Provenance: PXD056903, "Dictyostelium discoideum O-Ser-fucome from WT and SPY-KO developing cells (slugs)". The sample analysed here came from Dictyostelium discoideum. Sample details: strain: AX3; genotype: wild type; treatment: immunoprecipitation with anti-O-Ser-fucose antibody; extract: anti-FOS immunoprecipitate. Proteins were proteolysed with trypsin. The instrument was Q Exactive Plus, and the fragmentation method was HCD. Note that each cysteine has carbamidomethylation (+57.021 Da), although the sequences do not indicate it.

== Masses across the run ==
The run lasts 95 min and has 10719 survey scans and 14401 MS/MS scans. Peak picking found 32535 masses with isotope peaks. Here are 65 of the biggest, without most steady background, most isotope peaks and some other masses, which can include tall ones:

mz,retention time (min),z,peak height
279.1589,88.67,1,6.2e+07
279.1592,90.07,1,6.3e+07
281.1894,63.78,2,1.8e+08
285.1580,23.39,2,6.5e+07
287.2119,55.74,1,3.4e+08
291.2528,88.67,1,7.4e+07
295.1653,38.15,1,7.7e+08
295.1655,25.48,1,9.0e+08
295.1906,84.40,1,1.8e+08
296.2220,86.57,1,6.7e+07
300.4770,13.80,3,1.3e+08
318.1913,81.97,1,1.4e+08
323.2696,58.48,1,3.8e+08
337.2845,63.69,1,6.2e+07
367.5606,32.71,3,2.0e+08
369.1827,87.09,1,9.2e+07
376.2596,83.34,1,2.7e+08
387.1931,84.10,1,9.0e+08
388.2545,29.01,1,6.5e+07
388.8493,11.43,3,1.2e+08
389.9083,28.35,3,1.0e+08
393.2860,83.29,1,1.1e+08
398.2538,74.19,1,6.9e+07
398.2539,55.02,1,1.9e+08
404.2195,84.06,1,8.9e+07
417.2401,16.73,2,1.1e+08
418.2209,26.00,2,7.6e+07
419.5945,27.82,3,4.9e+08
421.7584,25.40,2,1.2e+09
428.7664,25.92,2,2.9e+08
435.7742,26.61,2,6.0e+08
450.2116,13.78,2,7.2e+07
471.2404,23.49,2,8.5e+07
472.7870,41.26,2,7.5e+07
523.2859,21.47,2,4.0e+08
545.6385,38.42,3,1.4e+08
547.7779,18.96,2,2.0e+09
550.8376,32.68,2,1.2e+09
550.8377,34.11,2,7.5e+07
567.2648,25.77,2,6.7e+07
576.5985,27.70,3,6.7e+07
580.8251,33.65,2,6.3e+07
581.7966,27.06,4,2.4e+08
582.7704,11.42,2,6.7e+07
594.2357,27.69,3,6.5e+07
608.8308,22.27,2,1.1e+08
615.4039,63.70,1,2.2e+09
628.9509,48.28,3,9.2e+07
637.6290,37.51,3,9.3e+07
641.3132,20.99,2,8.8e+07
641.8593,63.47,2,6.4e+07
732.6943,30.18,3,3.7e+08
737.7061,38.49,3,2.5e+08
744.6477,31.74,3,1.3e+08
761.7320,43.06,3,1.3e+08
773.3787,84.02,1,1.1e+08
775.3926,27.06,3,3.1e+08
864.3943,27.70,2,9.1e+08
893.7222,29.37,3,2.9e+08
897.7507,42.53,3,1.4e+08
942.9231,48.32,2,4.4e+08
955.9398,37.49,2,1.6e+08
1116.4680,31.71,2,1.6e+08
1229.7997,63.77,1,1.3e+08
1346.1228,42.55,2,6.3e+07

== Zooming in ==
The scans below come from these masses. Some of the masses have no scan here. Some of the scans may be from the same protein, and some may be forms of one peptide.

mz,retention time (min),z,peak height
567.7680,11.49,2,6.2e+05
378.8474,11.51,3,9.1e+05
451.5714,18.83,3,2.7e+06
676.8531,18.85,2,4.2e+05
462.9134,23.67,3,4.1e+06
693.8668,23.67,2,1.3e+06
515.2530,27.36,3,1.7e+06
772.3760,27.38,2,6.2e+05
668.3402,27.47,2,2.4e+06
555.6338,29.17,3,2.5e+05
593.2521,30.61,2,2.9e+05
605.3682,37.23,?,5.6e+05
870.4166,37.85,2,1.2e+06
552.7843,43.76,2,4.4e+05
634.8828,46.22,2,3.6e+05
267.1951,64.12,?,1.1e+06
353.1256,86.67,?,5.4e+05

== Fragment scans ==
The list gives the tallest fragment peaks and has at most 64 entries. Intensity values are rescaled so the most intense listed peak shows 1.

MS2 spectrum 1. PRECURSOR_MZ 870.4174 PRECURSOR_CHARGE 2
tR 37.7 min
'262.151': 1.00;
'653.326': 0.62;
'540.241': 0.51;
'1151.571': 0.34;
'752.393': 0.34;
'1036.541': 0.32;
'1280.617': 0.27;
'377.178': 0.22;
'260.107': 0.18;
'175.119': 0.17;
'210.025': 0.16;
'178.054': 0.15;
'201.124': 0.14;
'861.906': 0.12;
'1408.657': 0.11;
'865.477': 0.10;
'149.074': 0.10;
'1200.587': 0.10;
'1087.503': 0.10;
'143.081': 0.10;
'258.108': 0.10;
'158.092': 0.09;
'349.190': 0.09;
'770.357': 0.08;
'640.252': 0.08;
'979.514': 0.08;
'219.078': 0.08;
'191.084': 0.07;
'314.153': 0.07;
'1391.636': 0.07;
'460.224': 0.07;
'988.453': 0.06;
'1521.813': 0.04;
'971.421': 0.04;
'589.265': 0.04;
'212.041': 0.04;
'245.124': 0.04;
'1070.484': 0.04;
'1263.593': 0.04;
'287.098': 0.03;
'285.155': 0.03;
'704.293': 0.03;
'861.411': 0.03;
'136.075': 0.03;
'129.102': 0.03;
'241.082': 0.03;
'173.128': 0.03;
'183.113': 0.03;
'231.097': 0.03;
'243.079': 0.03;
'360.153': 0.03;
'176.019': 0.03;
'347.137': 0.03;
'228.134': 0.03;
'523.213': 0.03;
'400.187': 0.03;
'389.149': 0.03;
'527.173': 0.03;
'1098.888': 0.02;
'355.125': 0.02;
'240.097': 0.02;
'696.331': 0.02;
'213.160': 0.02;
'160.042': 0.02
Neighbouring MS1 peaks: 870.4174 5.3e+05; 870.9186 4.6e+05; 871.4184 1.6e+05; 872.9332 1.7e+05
Top hit: LSMQEDGNLVIYDSR, 0.99
From: Comitin (comA, Q03380)
Fragment assignments: 136.075 imm(Y), 158.092 y(1)-NH3, 173.128 a(2), 175.119 y(1), 183.113 b(2)-H2O, 191.084 internal SM-CO, 201.124 b(2), 213.160 internal LV, 219.078 internal SM, 228.134 internal NL, 240.097 internal QE-H2O, 245.124 y(2)-NH3, 258.108 internal QE, 260.107 internal MQ, 262.151 y(2), 285.155 internal GNL, 287.098 internal DGN, 314.153 b(3)-H2O, 347.137 internal SMQ, 360.153 y(3)-NH3, 377.178 y(3), 389.149 internal MQE, 460.224 b(4), 523.213 y(4)-NH3, 540.241 y(4), 589.265 b(5), 653.326 y(5), 696.331 y(12)-NH3++, 704.293 b(6), 752.393 y(6), 770.357 y(13)++, 861.411 p-H2O++, 861.906 p-NH3++, 865.477 y(7), 971.421 b(9)-NH3, 979.514 y(8), 1036.541 y(9), 1070.484 b(10)-NH3, 1087.503 b(10), 1151.571 y(10), 1200.587 b(11), 1263.593 y(11)-NH3, 1280.617 y(11), 1391.636 y(12)-NH3, 1408.657 y(12)

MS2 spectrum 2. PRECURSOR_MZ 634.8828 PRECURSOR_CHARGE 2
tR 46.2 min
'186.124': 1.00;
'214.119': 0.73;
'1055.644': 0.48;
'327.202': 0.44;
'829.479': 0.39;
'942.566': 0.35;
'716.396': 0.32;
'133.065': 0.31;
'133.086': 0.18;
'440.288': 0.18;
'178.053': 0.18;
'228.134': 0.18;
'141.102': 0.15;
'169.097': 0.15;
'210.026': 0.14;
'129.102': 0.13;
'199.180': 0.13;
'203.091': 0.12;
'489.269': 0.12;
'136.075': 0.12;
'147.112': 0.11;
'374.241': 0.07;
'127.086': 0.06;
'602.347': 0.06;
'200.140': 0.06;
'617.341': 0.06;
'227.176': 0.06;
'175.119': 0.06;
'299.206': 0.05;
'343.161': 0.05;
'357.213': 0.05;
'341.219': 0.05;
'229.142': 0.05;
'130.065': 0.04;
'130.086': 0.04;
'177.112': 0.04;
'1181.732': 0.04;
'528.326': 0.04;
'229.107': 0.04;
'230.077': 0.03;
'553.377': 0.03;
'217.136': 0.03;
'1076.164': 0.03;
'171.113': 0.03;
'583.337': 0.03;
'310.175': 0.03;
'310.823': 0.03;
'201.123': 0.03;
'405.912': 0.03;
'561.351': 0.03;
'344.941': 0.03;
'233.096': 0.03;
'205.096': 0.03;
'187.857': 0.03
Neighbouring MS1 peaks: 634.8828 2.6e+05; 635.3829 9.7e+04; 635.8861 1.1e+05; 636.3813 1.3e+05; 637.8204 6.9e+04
Top hit: NVLLINLDNLK, 0.99
From: Signal recognition particle 14 kDa protein (srp14-1, Q556L1)
Fragment assignments: 129.102 y(1)-H2O, 130.086 y(1)-NH3, 147.112 y(1), 186.124 a(2), 199.180 internal LL-CO, 200.140 internal IN-CO, 214.119 b(2), 227.176 internal LL, 228.134 internal IN, 230.077 internal DN, 299.206 a(3), 310.175 b(3)-NH3, 327.202 b(3), 341.219 internal LIN, 343.161 internal NLD, 357.213 y(3)-NH3, 374.241 y(3), 440.288 b(4), 489.269 y(4), 528.326 y(9)++, 553.377 b(5), 602.347 y(5), 716.396 y(6), 829.479 y(7), 942.566 y(8), 1055.644 y(9)

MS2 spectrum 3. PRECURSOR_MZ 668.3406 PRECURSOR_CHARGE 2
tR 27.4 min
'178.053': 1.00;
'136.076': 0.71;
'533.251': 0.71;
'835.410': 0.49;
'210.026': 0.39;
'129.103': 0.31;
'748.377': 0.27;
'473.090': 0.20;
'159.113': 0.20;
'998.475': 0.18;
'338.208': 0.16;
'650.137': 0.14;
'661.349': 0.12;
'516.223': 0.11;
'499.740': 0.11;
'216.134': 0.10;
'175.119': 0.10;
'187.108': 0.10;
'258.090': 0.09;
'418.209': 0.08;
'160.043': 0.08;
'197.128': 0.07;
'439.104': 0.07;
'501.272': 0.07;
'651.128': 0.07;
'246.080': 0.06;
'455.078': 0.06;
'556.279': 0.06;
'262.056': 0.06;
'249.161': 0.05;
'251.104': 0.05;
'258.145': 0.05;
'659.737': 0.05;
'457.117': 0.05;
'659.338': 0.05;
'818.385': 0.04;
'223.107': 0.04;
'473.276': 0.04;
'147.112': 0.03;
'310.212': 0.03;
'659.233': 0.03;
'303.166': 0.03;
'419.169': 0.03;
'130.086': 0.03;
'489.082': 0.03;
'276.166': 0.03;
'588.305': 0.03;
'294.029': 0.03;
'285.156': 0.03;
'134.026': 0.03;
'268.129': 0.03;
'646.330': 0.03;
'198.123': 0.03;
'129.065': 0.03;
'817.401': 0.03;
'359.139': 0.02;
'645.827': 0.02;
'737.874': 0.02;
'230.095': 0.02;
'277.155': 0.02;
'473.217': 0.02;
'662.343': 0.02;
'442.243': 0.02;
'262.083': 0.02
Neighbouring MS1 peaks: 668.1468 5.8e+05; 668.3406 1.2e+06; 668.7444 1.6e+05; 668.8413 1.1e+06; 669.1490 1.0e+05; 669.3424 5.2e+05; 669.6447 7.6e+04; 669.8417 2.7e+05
Top hit: [-17.0265]-QILYSSKPCTR, 0.99
From: Comitin (comA, Q03380)
Fragment assignments: 136.076 imm(Y), 175.119 y(1), 197.128 a(2), 198.123 internal SK-H2O, 216.134 internal SK, 223.107 internal YS-CO, 230.095 internal PC-CO, 249.161 internal LY-CO, 251.104 internal YS, 258.090 internal PC, 262.083 internal CT, 276.166 y(2), 277.155 internal LY, 285.156 internal SSK-H2O, 303.166 internal SSK, 310.212 a(3), 338.208 b(3), 359.139 internal PCT, 418.209 y(7)++, 419.169 y(3)-NH3, 473.217 internal SKPC, 473.276 a(4), 499.740 y(8)++, 501.272 b(4), 516.223 y(4)-NH3, 533.251 y(4), 556.279 y(9)++, 588.305 b(5), 659.338 p-H2O++, 661.349 y(5), 748.377 y(6), 817.401 y(7)-H2O, 818.385 y(7)-NH3, 835.410 y(7), 998.475 y(8)

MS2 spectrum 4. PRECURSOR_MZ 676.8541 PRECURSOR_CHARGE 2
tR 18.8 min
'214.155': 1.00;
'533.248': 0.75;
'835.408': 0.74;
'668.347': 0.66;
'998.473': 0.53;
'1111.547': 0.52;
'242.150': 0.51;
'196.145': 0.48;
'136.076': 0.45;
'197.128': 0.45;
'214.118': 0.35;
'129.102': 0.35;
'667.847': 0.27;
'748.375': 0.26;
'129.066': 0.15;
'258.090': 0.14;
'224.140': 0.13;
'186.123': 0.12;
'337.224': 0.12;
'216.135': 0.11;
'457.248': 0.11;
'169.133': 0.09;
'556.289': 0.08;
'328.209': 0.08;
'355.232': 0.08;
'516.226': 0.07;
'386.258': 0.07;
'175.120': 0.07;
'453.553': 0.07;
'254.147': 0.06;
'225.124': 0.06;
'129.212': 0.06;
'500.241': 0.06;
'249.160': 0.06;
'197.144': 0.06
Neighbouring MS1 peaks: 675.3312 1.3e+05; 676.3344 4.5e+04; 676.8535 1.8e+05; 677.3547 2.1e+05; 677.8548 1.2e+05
Compared with scan 3, this peptide measures about 17.03 Da heavier. Recurring here: that scan's y(1), y(4), y(6), y(7), y(8) and y(9)++. Shifted by that mass: that scan's b(3) to 355.232.
Top hit: QILYSSKPCTR, 0.99
From: Comitin (comA, Q03380)
Fragment assignments: 136.076 imm(Y), 175.120 y(1), 214.155 a(2), 216.135 internal SK, 224.140 b(2)-H2O, 225.124 b(2)-NH3, 242.150 b(2), 258.090 internal PC, 337.224 b(3)-H2O, 355.232 b(3), 516.226 y(4)-NH3, 533.248 y(4), 556.289 y(9)++, 667.847 p-H2O++, 668.347 p-NH3++, 748.375 y(6), 835.408 y(7), 998.473 y(8), 1111.547 y(9)

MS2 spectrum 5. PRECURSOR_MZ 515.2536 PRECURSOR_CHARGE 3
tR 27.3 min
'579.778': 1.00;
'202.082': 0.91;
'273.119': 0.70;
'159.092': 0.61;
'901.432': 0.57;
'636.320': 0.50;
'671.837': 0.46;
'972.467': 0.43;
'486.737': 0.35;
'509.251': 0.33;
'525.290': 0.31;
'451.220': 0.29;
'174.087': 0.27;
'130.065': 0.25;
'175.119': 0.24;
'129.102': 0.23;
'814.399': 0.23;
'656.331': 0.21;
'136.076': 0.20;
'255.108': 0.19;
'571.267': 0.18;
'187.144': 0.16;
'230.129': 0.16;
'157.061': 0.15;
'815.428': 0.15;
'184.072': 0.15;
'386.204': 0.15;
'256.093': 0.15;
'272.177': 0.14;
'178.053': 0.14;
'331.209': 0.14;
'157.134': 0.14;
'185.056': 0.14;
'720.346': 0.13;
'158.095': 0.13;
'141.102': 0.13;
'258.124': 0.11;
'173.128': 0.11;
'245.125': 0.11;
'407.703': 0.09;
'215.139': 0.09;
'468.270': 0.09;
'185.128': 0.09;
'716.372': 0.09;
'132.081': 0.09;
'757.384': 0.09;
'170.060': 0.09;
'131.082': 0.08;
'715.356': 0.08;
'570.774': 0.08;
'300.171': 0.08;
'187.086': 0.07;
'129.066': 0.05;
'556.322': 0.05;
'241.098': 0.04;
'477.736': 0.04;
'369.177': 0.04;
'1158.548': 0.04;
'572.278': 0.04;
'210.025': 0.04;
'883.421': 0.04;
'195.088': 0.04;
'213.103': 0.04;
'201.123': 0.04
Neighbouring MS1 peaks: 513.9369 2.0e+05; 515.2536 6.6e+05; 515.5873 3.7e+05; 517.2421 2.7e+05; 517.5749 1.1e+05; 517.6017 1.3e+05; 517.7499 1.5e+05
Top hit: NSAIWASGTMGHGVR, 0.99
From: Comitin (comA, Q03380)
Fragment assignments: 157.134 internal AI-CO, 158.095 y(1)-NH3, 159.092 imm(W), 174.087 a(2), 175.119 y(1), 184.072 b(2)-H2O, 185.056 b(2)-NH3, 185.128 internal AI, 195.088 internal GH, 202.082 b(2), 230.129 internal WA-CO, 245.125 a(3), 255.108 b(3)-H2O, 256.093 b(3)-NH3, 258.124 internal WA, 272.177 internal IW-CO, 273.119 b(3), 300.171 internal IW, 331.209 y(3), 369.177 b(4)-NH3, 386.204 b(4), 407.703 y(8)++, 451.220 y(9)++, 468.270 y(4), 477.736 y(10)-H2O++, 486.737 y(10)++, 509.251 p-H2O+++, 525.290 y(5), 570.774 y(11)-H2O++, 571.267 y(11)-NH3++, 572.278 b(5), 579.778 y(11)++, 636.320 y(12)++, 656.331 y(6), 671.837 y(13)++, 715.356 y(14)++, 757.384 y(7), 814.399 y(8), 883.421 y(9)-H2O, 901.432 y(9), 972.467 y(10), 1158.548 y(11)

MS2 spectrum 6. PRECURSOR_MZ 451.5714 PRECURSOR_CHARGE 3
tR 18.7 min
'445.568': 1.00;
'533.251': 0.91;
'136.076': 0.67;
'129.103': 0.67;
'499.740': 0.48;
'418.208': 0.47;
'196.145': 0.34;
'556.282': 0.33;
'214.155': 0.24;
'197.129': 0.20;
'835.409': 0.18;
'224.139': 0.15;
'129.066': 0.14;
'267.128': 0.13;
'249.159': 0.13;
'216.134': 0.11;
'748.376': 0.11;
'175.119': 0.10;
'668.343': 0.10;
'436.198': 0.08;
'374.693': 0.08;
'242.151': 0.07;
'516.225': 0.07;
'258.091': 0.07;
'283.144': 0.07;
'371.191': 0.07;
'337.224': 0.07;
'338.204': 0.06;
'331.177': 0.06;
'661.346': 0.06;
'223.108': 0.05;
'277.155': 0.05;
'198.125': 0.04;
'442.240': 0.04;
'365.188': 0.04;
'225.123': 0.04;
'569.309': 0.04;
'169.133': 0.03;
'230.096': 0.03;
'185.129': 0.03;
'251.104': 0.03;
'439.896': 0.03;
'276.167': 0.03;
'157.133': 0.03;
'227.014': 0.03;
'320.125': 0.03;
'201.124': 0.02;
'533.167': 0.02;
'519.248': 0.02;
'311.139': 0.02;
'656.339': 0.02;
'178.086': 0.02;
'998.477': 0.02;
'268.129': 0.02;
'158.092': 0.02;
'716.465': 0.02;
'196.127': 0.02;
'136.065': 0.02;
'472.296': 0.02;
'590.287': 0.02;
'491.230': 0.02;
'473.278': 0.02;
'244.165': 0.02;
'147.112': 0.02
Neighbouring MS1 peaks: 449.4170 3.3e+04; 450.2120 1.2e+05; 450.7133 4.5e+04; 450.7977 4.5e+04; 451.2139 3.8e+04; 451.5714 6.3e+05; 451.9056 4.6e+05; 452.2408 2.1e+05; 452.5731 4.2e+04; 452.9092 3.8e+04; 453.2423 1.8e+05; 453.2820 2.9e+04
The same neutral mass as scan 4, at another charge and at about the same time. The peaks in common include that scan's b(2), y(1), y(4), y(6), y(7), y(8) and y(9)++.
Top hit: QILYSSKPCTR, 0.99
From: Comitin (comA, Q03380)
Fragment assignments: 136.076 imm(Y), 158.092 y(1)-NH3, 175.119 y(1), 198.125 internal SK-H2O, 214.155 a(2), 216.134 internal SK, 223.108 internal YS-CO, 224.139 b(2)-H2O, 225.123 b(2)-NH3, 230.096 internal PC-CO, 242.151 b(2), 249.159 internal LY-CO, 251.104 internal YS, 258.091 internal PC, 267.128 y(4)++, 276.167 y(2), 277.155 internal LY, 331.177 y(5)++, 337.224 b(3)-H2O, 338.204 b(3)-NH3, 371.191 y(9)+++, 374.693 y(6)++, 418.208 y(7)++, 436.198 y(3), 445.568 p-H2O+++, 491.230 y(8)-NH3++, 499.740 y(8)++, 516.225 y(4)-NH3, 533.251 y(4), 556.282 y(9)++, 661.346 y(5), 748.376 y(6), 835.409 y(7), 998.477 y(8)

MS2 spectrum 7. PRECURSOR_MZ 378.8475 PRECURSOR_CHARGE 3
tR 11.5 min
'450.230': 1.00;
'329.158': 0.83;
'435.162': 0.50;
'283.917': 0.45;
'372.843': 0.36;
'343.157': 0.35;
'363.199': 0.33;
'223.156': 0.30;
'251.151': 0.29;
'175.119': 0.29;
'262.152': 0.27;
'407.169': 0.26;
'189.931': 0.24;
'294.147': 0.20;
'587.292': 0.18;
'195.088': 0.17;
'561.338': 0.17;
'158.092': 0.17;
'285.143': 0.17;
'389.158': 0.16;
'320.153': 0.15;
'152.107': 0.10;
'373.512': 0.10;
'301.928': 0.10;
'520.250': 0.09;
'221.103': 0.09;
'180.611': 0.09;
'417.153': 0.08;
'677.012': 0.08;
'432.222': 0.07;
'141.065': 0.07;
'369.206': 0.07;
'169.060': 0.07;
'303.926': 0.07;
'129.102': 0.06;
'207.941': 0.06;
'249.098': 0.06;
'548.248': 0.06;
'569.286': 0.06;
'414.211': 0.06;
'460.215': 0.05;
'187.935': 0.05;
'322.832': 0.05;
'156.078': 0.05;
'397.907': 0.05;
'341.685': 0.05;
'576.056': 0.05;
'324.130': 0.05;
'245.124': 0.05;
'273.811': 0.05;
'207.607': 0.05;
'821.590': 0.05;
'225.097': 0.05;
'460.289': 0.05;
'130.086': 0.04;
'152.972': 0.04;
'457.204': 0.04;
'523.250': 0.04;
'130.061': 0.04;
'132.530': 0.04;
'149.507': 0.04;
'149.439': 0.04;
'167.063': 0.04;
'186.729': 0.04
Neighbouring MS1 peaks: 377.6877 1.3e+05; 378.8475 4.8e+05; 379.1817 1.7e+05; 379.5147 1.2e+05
Top hit: [-17.0265]-QGEHLHSTSR, 0.99
From: Comitin (comA, Q03380)
Fragment assignments: 141.065 a(2), 158.092 y(1)-NH3, 169.060 b(2), 175.119 y(1), 223.156 internal HL-CO, 225.097 internal HS, 245.124 y(2)-NH3, 251.151 internal HL, 262.152 y(2), 285.143 y(5)-H2O++, 294.147 y(5)++, 322.832 y(8)+++, 324.130 internal GEH, 341.685 y(6)-H2O++, 343.157 b(6)++, 363.199 y(3), 372.843 p-H2O+++, 407.169 a(4), 417.153 b(4)-H2O, 432.222 y(4)-H2O, 435.162 b(4), 450.230 y(4), 520.250 a(5), 548.248 b(5), 569.286 y(5)-H2O, 587.292 y(5)

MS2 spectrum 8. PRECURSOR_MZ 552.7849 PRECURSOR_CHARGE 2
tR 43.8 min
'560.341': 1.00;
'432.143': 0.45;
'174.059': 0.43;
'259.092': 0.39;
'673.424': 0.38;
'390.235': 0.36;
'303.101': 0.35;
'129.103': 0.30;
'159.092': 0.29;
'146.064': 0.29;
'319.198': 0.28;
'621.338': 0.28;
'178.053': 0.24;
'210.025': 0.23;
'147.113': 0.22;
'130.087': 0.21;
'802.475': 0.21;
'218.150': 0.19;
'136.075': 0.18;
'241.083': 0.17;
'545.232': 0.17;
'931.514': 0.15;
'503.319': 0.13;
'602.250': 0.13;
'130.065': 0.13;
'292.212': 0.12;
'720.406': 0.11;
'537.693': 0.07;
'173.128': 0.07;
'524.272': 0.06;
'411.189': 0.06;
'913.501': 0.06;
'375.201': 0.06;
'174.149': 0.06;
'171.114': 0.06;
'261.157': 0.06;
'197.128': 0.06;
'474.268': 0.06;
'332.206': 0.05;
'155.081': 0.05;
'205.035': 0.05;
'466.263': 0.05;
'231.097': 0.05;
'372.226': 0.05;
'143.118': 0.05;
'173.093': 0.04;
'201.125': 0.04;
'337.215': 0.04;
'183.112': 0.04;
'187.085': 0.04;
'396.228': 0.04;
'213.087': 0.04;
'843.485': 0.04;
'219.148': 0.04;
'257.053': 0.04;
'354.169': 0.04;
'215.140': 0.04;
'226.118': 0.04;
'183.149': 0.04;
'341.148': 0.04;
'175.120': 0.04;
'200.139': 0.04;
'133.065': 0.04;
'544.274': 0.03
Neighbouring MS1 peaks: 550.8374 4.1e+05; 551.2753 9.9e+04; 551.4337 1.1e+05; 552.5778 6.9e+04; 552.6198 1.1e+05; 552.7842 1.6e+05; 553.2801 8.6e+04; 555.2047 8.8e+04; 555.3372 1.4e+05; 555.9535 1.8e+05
Top hit: [+42.0106]-MEELGLATAK, 0.99
From: 26S proteasome regulatory subunit 6B homolog (psmC4, P34123)
Fragment assignments: 129.103 y(1)-H2O, 130.087 y(1)-NH3, 143.118 internal LG-CO, 146.064 a(1), 147.113 y(1), 155.081 internal AT-H2O, 171.114 internal LG, 173.093 internal AT, 174.059 b(1), 200.139 y(2)-H2O, 201.125 y(2)-NH3, 218.150 y(2), 231.097 internal EE-CO, 241.083 internal EE-H2O, 259.092 internal EE, 303.101 b(2), 319.198 y(3), 337.215 y(7)++, 372.226 y(4)-H2O, 390.235 y(4), 432.143 b(3), 466.263 y(9)++, 503.319 y(5), 544.274 p-NH3++, 545.232 b(4), 560.341 y(6), 602.250 b(5), 673.424 y(7), 802.475 y(8), 913.501 y(9)-H2O, 931.514 y(9)

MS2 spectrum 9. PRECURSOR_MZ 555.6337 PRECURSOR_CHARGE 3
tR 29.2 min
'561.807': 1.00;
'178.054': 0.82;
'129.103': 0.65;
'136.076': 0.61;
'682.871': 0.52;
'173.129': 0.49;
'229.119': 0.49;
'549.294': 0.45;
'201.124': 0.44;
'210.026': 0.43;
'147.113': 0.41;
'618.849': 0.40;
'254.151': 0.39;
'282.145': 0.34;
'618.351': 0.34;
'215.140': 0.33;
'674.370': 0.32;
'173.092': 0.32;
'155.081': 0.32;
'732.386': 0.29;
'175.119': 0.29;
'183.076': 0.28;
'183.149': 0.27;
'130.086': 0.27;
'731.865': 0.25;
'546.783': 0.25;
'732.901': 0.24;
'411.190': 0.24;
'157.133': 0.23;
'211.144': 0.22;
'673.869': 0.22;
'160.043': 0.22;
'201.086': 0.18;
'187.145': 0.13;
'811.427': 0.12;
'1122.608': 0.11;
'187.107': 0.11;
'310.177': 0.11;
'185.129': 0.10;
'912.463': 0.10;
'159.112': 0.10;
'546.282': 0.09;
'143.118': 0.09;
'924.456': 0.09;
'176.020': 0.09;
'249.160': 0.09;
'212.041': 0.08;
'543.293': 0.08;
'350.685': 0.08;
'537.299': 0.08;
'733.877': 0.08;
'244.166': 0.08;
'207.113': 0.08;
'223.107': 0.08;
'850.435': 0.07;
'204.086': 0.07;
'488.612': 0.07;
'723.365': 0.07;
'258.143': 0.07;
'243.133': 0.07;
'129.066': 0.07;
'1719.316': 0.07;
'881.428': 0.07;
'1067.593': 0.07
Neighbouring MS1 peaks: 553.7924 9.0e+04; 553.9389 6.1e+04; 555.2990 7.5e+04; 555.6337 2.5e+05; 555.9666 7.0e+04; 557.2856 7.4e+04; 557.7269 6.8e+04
Top hit: EAVELPLTHHNLYK with an M+1 precursor, 0.99
From: 26S proteasome regulatory subunit 6B homolog (psmC4, P34123)
Fragment assignments: 129.103 y(1)-H2O, 130.086 y(1)-NH3, 136.076 imm(Y), 147.113 y(1), 173.092 a(2), 183.076 b(2)-H2O, 201.086 b(2), 282.145 b(3)-H2O, 310.177 y(2), 411.190 b(4)-H2O, 537.299 y(4), 549.294 p-H2O+++, 561.807 y(9)++, 618.351 y(10)++, 618.849 y(10)++ M+1, 673.869 y(11)-H2O++, 674.370 y(5), 682.871 y(11)++, 811.427 y(6), 912.463 y(7), 1122.608 y(9)

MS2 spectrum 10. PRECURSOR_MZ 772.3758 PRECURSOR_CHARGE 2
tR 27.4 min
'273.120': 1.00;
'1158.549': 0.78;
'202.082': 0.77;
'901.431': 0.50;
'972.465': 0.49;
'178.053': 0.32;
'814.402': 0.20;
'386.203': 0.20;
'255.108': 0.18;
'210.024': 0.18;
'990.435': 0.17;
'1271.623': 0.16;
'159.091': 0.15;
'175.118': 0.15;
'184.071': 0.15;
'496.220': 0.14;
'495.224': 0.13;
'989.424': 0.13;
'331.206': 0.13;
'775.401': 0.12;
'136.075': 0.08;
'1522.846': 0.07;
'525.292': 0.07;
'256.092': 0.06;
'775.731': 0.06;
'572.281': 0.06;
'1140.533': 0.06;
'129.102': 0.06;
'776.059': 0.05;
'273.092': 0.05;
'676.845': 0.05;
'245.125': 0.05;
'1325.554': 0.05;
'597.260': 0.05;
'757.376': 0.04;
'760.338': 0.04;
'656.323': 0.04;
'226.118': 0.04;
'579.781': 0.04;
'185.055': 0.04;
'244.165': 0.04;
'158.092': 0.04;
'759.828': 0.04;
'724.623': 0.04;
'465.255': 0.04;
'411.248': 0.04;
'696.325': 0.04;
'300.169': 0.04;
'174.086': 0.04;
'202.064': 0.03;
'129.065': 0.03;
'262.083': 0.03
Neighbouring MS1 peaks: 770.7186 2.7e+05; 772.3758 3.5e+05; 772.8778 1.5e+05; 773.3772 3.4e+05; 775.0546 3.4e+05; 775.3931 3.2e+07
The same neutral mass as scan 5, at another charge and at about the same time. Shared peaks include scan 5's y(5), y(6), y(7), y(8), y(9), y(10), y(11) and y(11)++.
Top hit: NSAIWASGTMGHGVR, 0.99
From: Comitin (comA, Q03380)
Fragment assignments: 158.092 y(1)-NH3, 159.091 imm(W), 174.086 a(2), 175.118 y(1), 184.071 b(2)-H2O, 185.055 b(2)-NH3, 202.082 b(2), 245.125 a(3), 255.108 b(3)-H2O, 256.092 b(3)-NH3, 273.120 b(3), 300.169 internal IW, 331.206 y(3), 386.203 b(4), 525.292 y(5), 572.281 b(5), 579.781 y(11)++, 656.323 y(6), 757.376 y(7), 814.402 y(8), 901.431 y(9), 972.465 y(10), 1140.533 y(11)-H2O, 1158.549 y(11), 1271.623 y(12)

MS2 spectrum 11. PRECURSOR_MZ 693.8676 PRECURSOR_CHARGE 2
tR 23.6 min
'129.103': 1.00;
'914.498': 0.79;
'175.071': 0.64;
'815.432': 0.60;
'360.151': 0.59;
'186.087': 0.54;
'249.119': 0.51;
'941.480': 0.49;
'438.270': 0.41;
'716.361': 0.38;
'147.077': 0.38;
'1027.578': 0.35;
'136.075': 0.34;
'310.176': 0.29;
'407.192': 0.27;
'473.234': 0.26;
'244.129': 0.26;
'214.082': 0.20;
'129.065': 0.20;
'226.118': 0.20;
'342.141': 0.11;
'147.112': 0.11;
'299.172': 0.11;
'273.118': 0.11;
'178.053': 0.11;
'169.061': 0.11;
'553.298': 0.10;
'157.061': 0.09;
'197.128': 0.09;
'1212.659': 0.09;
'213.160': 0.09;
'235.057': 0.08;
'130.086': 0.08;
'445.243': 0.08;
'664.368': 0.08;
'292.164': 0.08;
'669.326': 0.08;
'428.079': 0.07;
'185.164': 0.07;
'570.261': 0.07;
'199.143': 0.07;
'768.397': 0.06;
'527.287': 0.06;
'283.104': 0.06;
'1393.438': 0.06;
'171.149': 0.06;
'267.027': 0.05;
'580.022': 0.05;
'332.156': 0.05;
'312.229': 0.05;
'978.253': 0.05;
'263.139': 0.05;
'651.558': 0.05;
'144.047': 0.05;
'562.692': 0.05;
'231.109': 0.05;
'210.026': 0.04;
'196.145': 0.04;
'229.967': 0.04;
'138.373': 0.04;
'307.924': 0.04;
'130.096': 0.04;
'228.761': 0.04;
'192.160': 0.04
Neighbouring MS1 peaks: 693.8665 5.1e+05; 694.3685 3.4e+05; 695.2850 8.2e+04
Top hit: SSGQIVVYDKYK, 0.99
From: Comitin (comA, Q03380)
Fragment assignments: 129.103 y(1)-H2O, 130.086 y(1)-NH3, 136.075 imm(Y), 147.077 a(2), 147.112 y(1), 157.061 b(2)-H2O, 171.149 internal VV-CO, 175.071 b(2), 185.164 internal IV-CO, 186.087 internal GQ, 199.143 internal VV, 213.160 internal IV, 214.082 b(3)-H2O, 244.129 internal DK, 263.139 internal VY, 273.118 internal SGQ, 292.164 y(2)-H2O, 299.172 internal GQI, 310.176 y(2), 312.229 internal IVV, 332.156 a(4), 342.141 b(4)-H2O, 360.151 b(4), 407.192 internal YDK, 438.270 y(3), 445.243 a(5), 473.234 b(5), 553.298 y(4), 716.361 y(5), 815.432 y(6), 914.498 y(7), 1027.578 y(8), 1212.659 y(10)

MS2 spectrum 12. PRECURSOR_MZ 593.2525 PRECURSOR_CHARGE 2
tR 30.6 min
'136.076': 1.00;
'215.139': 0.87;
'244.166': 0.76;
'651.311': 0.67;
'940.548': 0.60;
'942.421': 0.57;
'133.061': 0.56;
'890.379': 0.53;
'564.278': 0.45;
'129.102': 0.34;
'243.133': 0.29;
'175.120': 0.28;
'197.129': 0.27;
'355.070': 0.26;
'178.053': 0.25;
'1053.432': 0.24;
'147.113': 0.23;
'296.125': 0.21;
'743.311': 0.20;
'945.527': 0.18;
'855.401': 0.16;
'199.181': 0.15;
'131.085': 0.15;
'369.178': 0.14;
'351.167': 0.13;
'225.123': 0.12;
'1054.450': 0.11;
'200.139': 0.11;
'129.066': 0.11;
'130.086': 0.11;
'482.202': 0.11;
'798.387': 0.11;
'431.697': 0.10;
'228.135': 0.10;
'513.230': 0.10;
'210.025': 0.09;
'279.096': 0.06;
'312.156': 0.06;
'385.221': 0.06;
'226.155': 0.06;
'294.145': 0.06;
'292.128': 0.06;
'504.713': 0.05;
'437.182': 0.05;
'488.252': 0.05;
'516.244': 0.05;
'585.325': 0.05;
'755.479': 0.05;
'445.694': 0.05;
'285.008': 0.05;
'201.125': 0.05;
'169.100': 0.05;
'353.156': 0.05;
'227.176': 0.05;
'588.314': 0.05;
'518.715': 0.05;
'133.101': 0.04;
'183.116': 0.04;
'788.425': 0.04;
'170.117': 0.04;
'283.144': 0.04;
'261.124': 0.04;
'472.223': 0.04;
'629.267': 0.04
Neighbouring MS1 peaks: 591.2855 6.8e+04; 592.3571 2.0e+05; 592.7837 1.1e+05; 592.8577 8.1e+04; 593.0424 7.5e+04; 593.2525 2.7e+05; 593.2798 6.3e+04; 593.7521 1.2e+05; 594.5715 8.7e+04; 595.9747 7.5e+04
Top hit: NTHEFNFYN, 0.85
From: 26S proteasome regulatory subunit 6B homolog (psmC4, P34123)
Fragment assignments: 133.061 y(1), 136.076 imm(Y), 279.096 y(2)-NH3, 296.125 y(2), 353.156 b(3), 437.182 b(7)-NH3++, 445.694 b(7)++, 482.202 b(4), 518.715 b(8)-NH3++, 629.267 b(5), 743.311 b(6), 890.379 b(7), 1053.432 b(8)

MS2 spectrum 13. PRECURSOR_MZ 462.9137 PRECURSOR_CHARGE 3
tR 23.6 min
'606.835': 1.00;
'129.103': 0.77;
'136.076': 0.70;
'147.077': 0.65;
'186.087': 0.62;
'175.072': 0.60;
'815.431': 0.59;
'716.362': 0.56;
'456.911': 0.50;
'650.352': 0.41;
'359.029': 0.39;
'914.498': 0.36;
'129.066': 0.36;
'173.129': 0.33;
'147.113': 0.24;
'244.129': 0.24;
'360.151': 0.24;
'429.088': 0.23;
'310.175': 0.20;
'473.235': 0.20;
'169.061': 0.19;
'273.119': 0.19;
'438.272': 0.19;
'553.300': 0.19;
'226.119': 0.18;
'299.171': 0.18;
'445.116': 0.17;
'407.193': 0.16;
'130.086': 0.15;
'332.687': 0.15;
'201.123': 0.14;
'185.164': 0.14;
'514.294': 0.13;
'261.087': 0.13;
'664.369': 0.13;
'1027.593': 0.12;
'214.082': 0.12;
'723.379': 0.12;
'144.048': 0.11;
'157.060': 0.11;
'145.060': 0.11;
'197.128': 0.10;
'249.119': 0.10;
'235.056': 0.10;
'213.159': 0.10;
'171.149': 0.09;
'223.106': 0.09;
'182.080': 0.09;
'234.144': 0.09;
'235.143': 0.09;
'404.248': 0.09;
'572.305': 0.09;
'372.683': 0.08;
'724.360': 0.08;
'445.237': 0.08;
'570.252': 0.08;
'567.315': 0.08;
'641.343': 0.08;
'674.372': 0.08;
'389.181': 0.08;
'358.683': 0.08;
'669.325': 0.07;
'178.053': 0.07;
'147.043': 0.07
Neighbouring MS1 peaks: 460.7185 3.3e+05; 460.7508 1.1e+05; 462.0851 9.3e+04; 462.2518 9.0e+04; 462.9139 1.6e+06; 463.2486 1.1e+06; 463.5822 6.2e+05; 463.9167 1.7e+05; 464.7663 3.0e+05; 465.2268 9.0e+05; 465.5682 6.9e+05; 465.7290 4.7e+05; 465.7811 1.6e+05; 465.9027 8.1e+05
Same neutral mass as scan 11, at another charge and at about the same time. Recurring here: that scan's b(5), y(1), y(2), y(3), y(4), y(5), y(6) and y(7).
Top hit: SSGQIVVYDKYK, 0.99
From: Comitin (comA, Q03380)
Fragment assignments: 129.103 y(1)-H2O, 130.086 y(1)-NH3, 136.076 imm(Y), 145.060 internal SG, 147.077 a(2), 147.113 y(1), 157.060 b(2)-H2O, 175.072 b(2), 185.164 internal IV-CO, 186.087 internal GQ, 213.159 internal IV, 214.082 b(3)-H2O, 244.129 internal DK, 273.119 internal SGQ, 299.171 internal GQI, 310.175 y(2), 358.683 y(5)++, 360.151 b(4), 407.193 internal YDK, 438.272 y(3), 456.911 p-H2O+++, 473.235 b(5), 514.294 y(8)++, 553.300 y(4), 570.252 internal YDKY, 572.305 b(6), 606.835 y(10)++, 641.343 y(11)-H2O++, 650.352 y(11)++, 716.362 y(5), 815.431 y(6), 914.498 y(7)

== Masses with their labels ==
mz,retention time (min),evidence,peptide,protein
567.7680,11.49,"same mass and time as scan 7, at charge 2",[-17.0265]-QGEHLHSTSR,comA
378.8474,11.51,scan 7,[-17.0265]-QGEHLHSTSR,comA
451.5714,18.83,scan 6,QILYSSKPCTR,comA
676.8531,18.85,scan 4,QILYSSKPCTR,comA
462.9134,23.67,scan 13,SSGQIVVYDKYK,comA
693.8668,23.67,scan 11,SSGQIVVYDKYK,comA
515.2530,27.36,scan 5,NSAIWASGTMGHGVR,comA
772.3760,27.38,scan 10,NSAIWASGTMGHGVR,comA
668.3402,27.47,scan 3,[-17.0265]-QILYSSKPCTR,comA
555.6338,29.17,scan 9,EAVELPLTHHNLYK with an M+1 precursor,psmC4
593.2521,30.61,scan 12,NTHEFNFYN,psmC4
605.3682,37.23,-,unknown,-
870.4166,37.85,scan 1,LSMQEDGNLVIYDSR,comA
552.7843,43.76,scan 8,[+42.0106]-MEELGLATAK,psmC4
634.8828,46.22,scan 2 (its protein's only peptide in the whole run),NVLLINLDNLK,srp14-1 (rests on one peptide)
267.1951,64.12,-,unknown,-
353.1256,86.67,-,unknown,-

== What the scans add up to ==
- Scans 1, 3, 4, 5, 6, 7, 10, 11 and 13: 5 peptides of Comitin (comA, Q03380). These scans cover residues 6-15, 66-95 and 104-126 of its 185 residues.
- Scans 8, 9 and 12: 3 peptides of 26S proteasome regulatory subunit 6B homolog (psmC4, P34123). These scans cover residues 1-10, 164-177 and 395-403 of its 403 residues.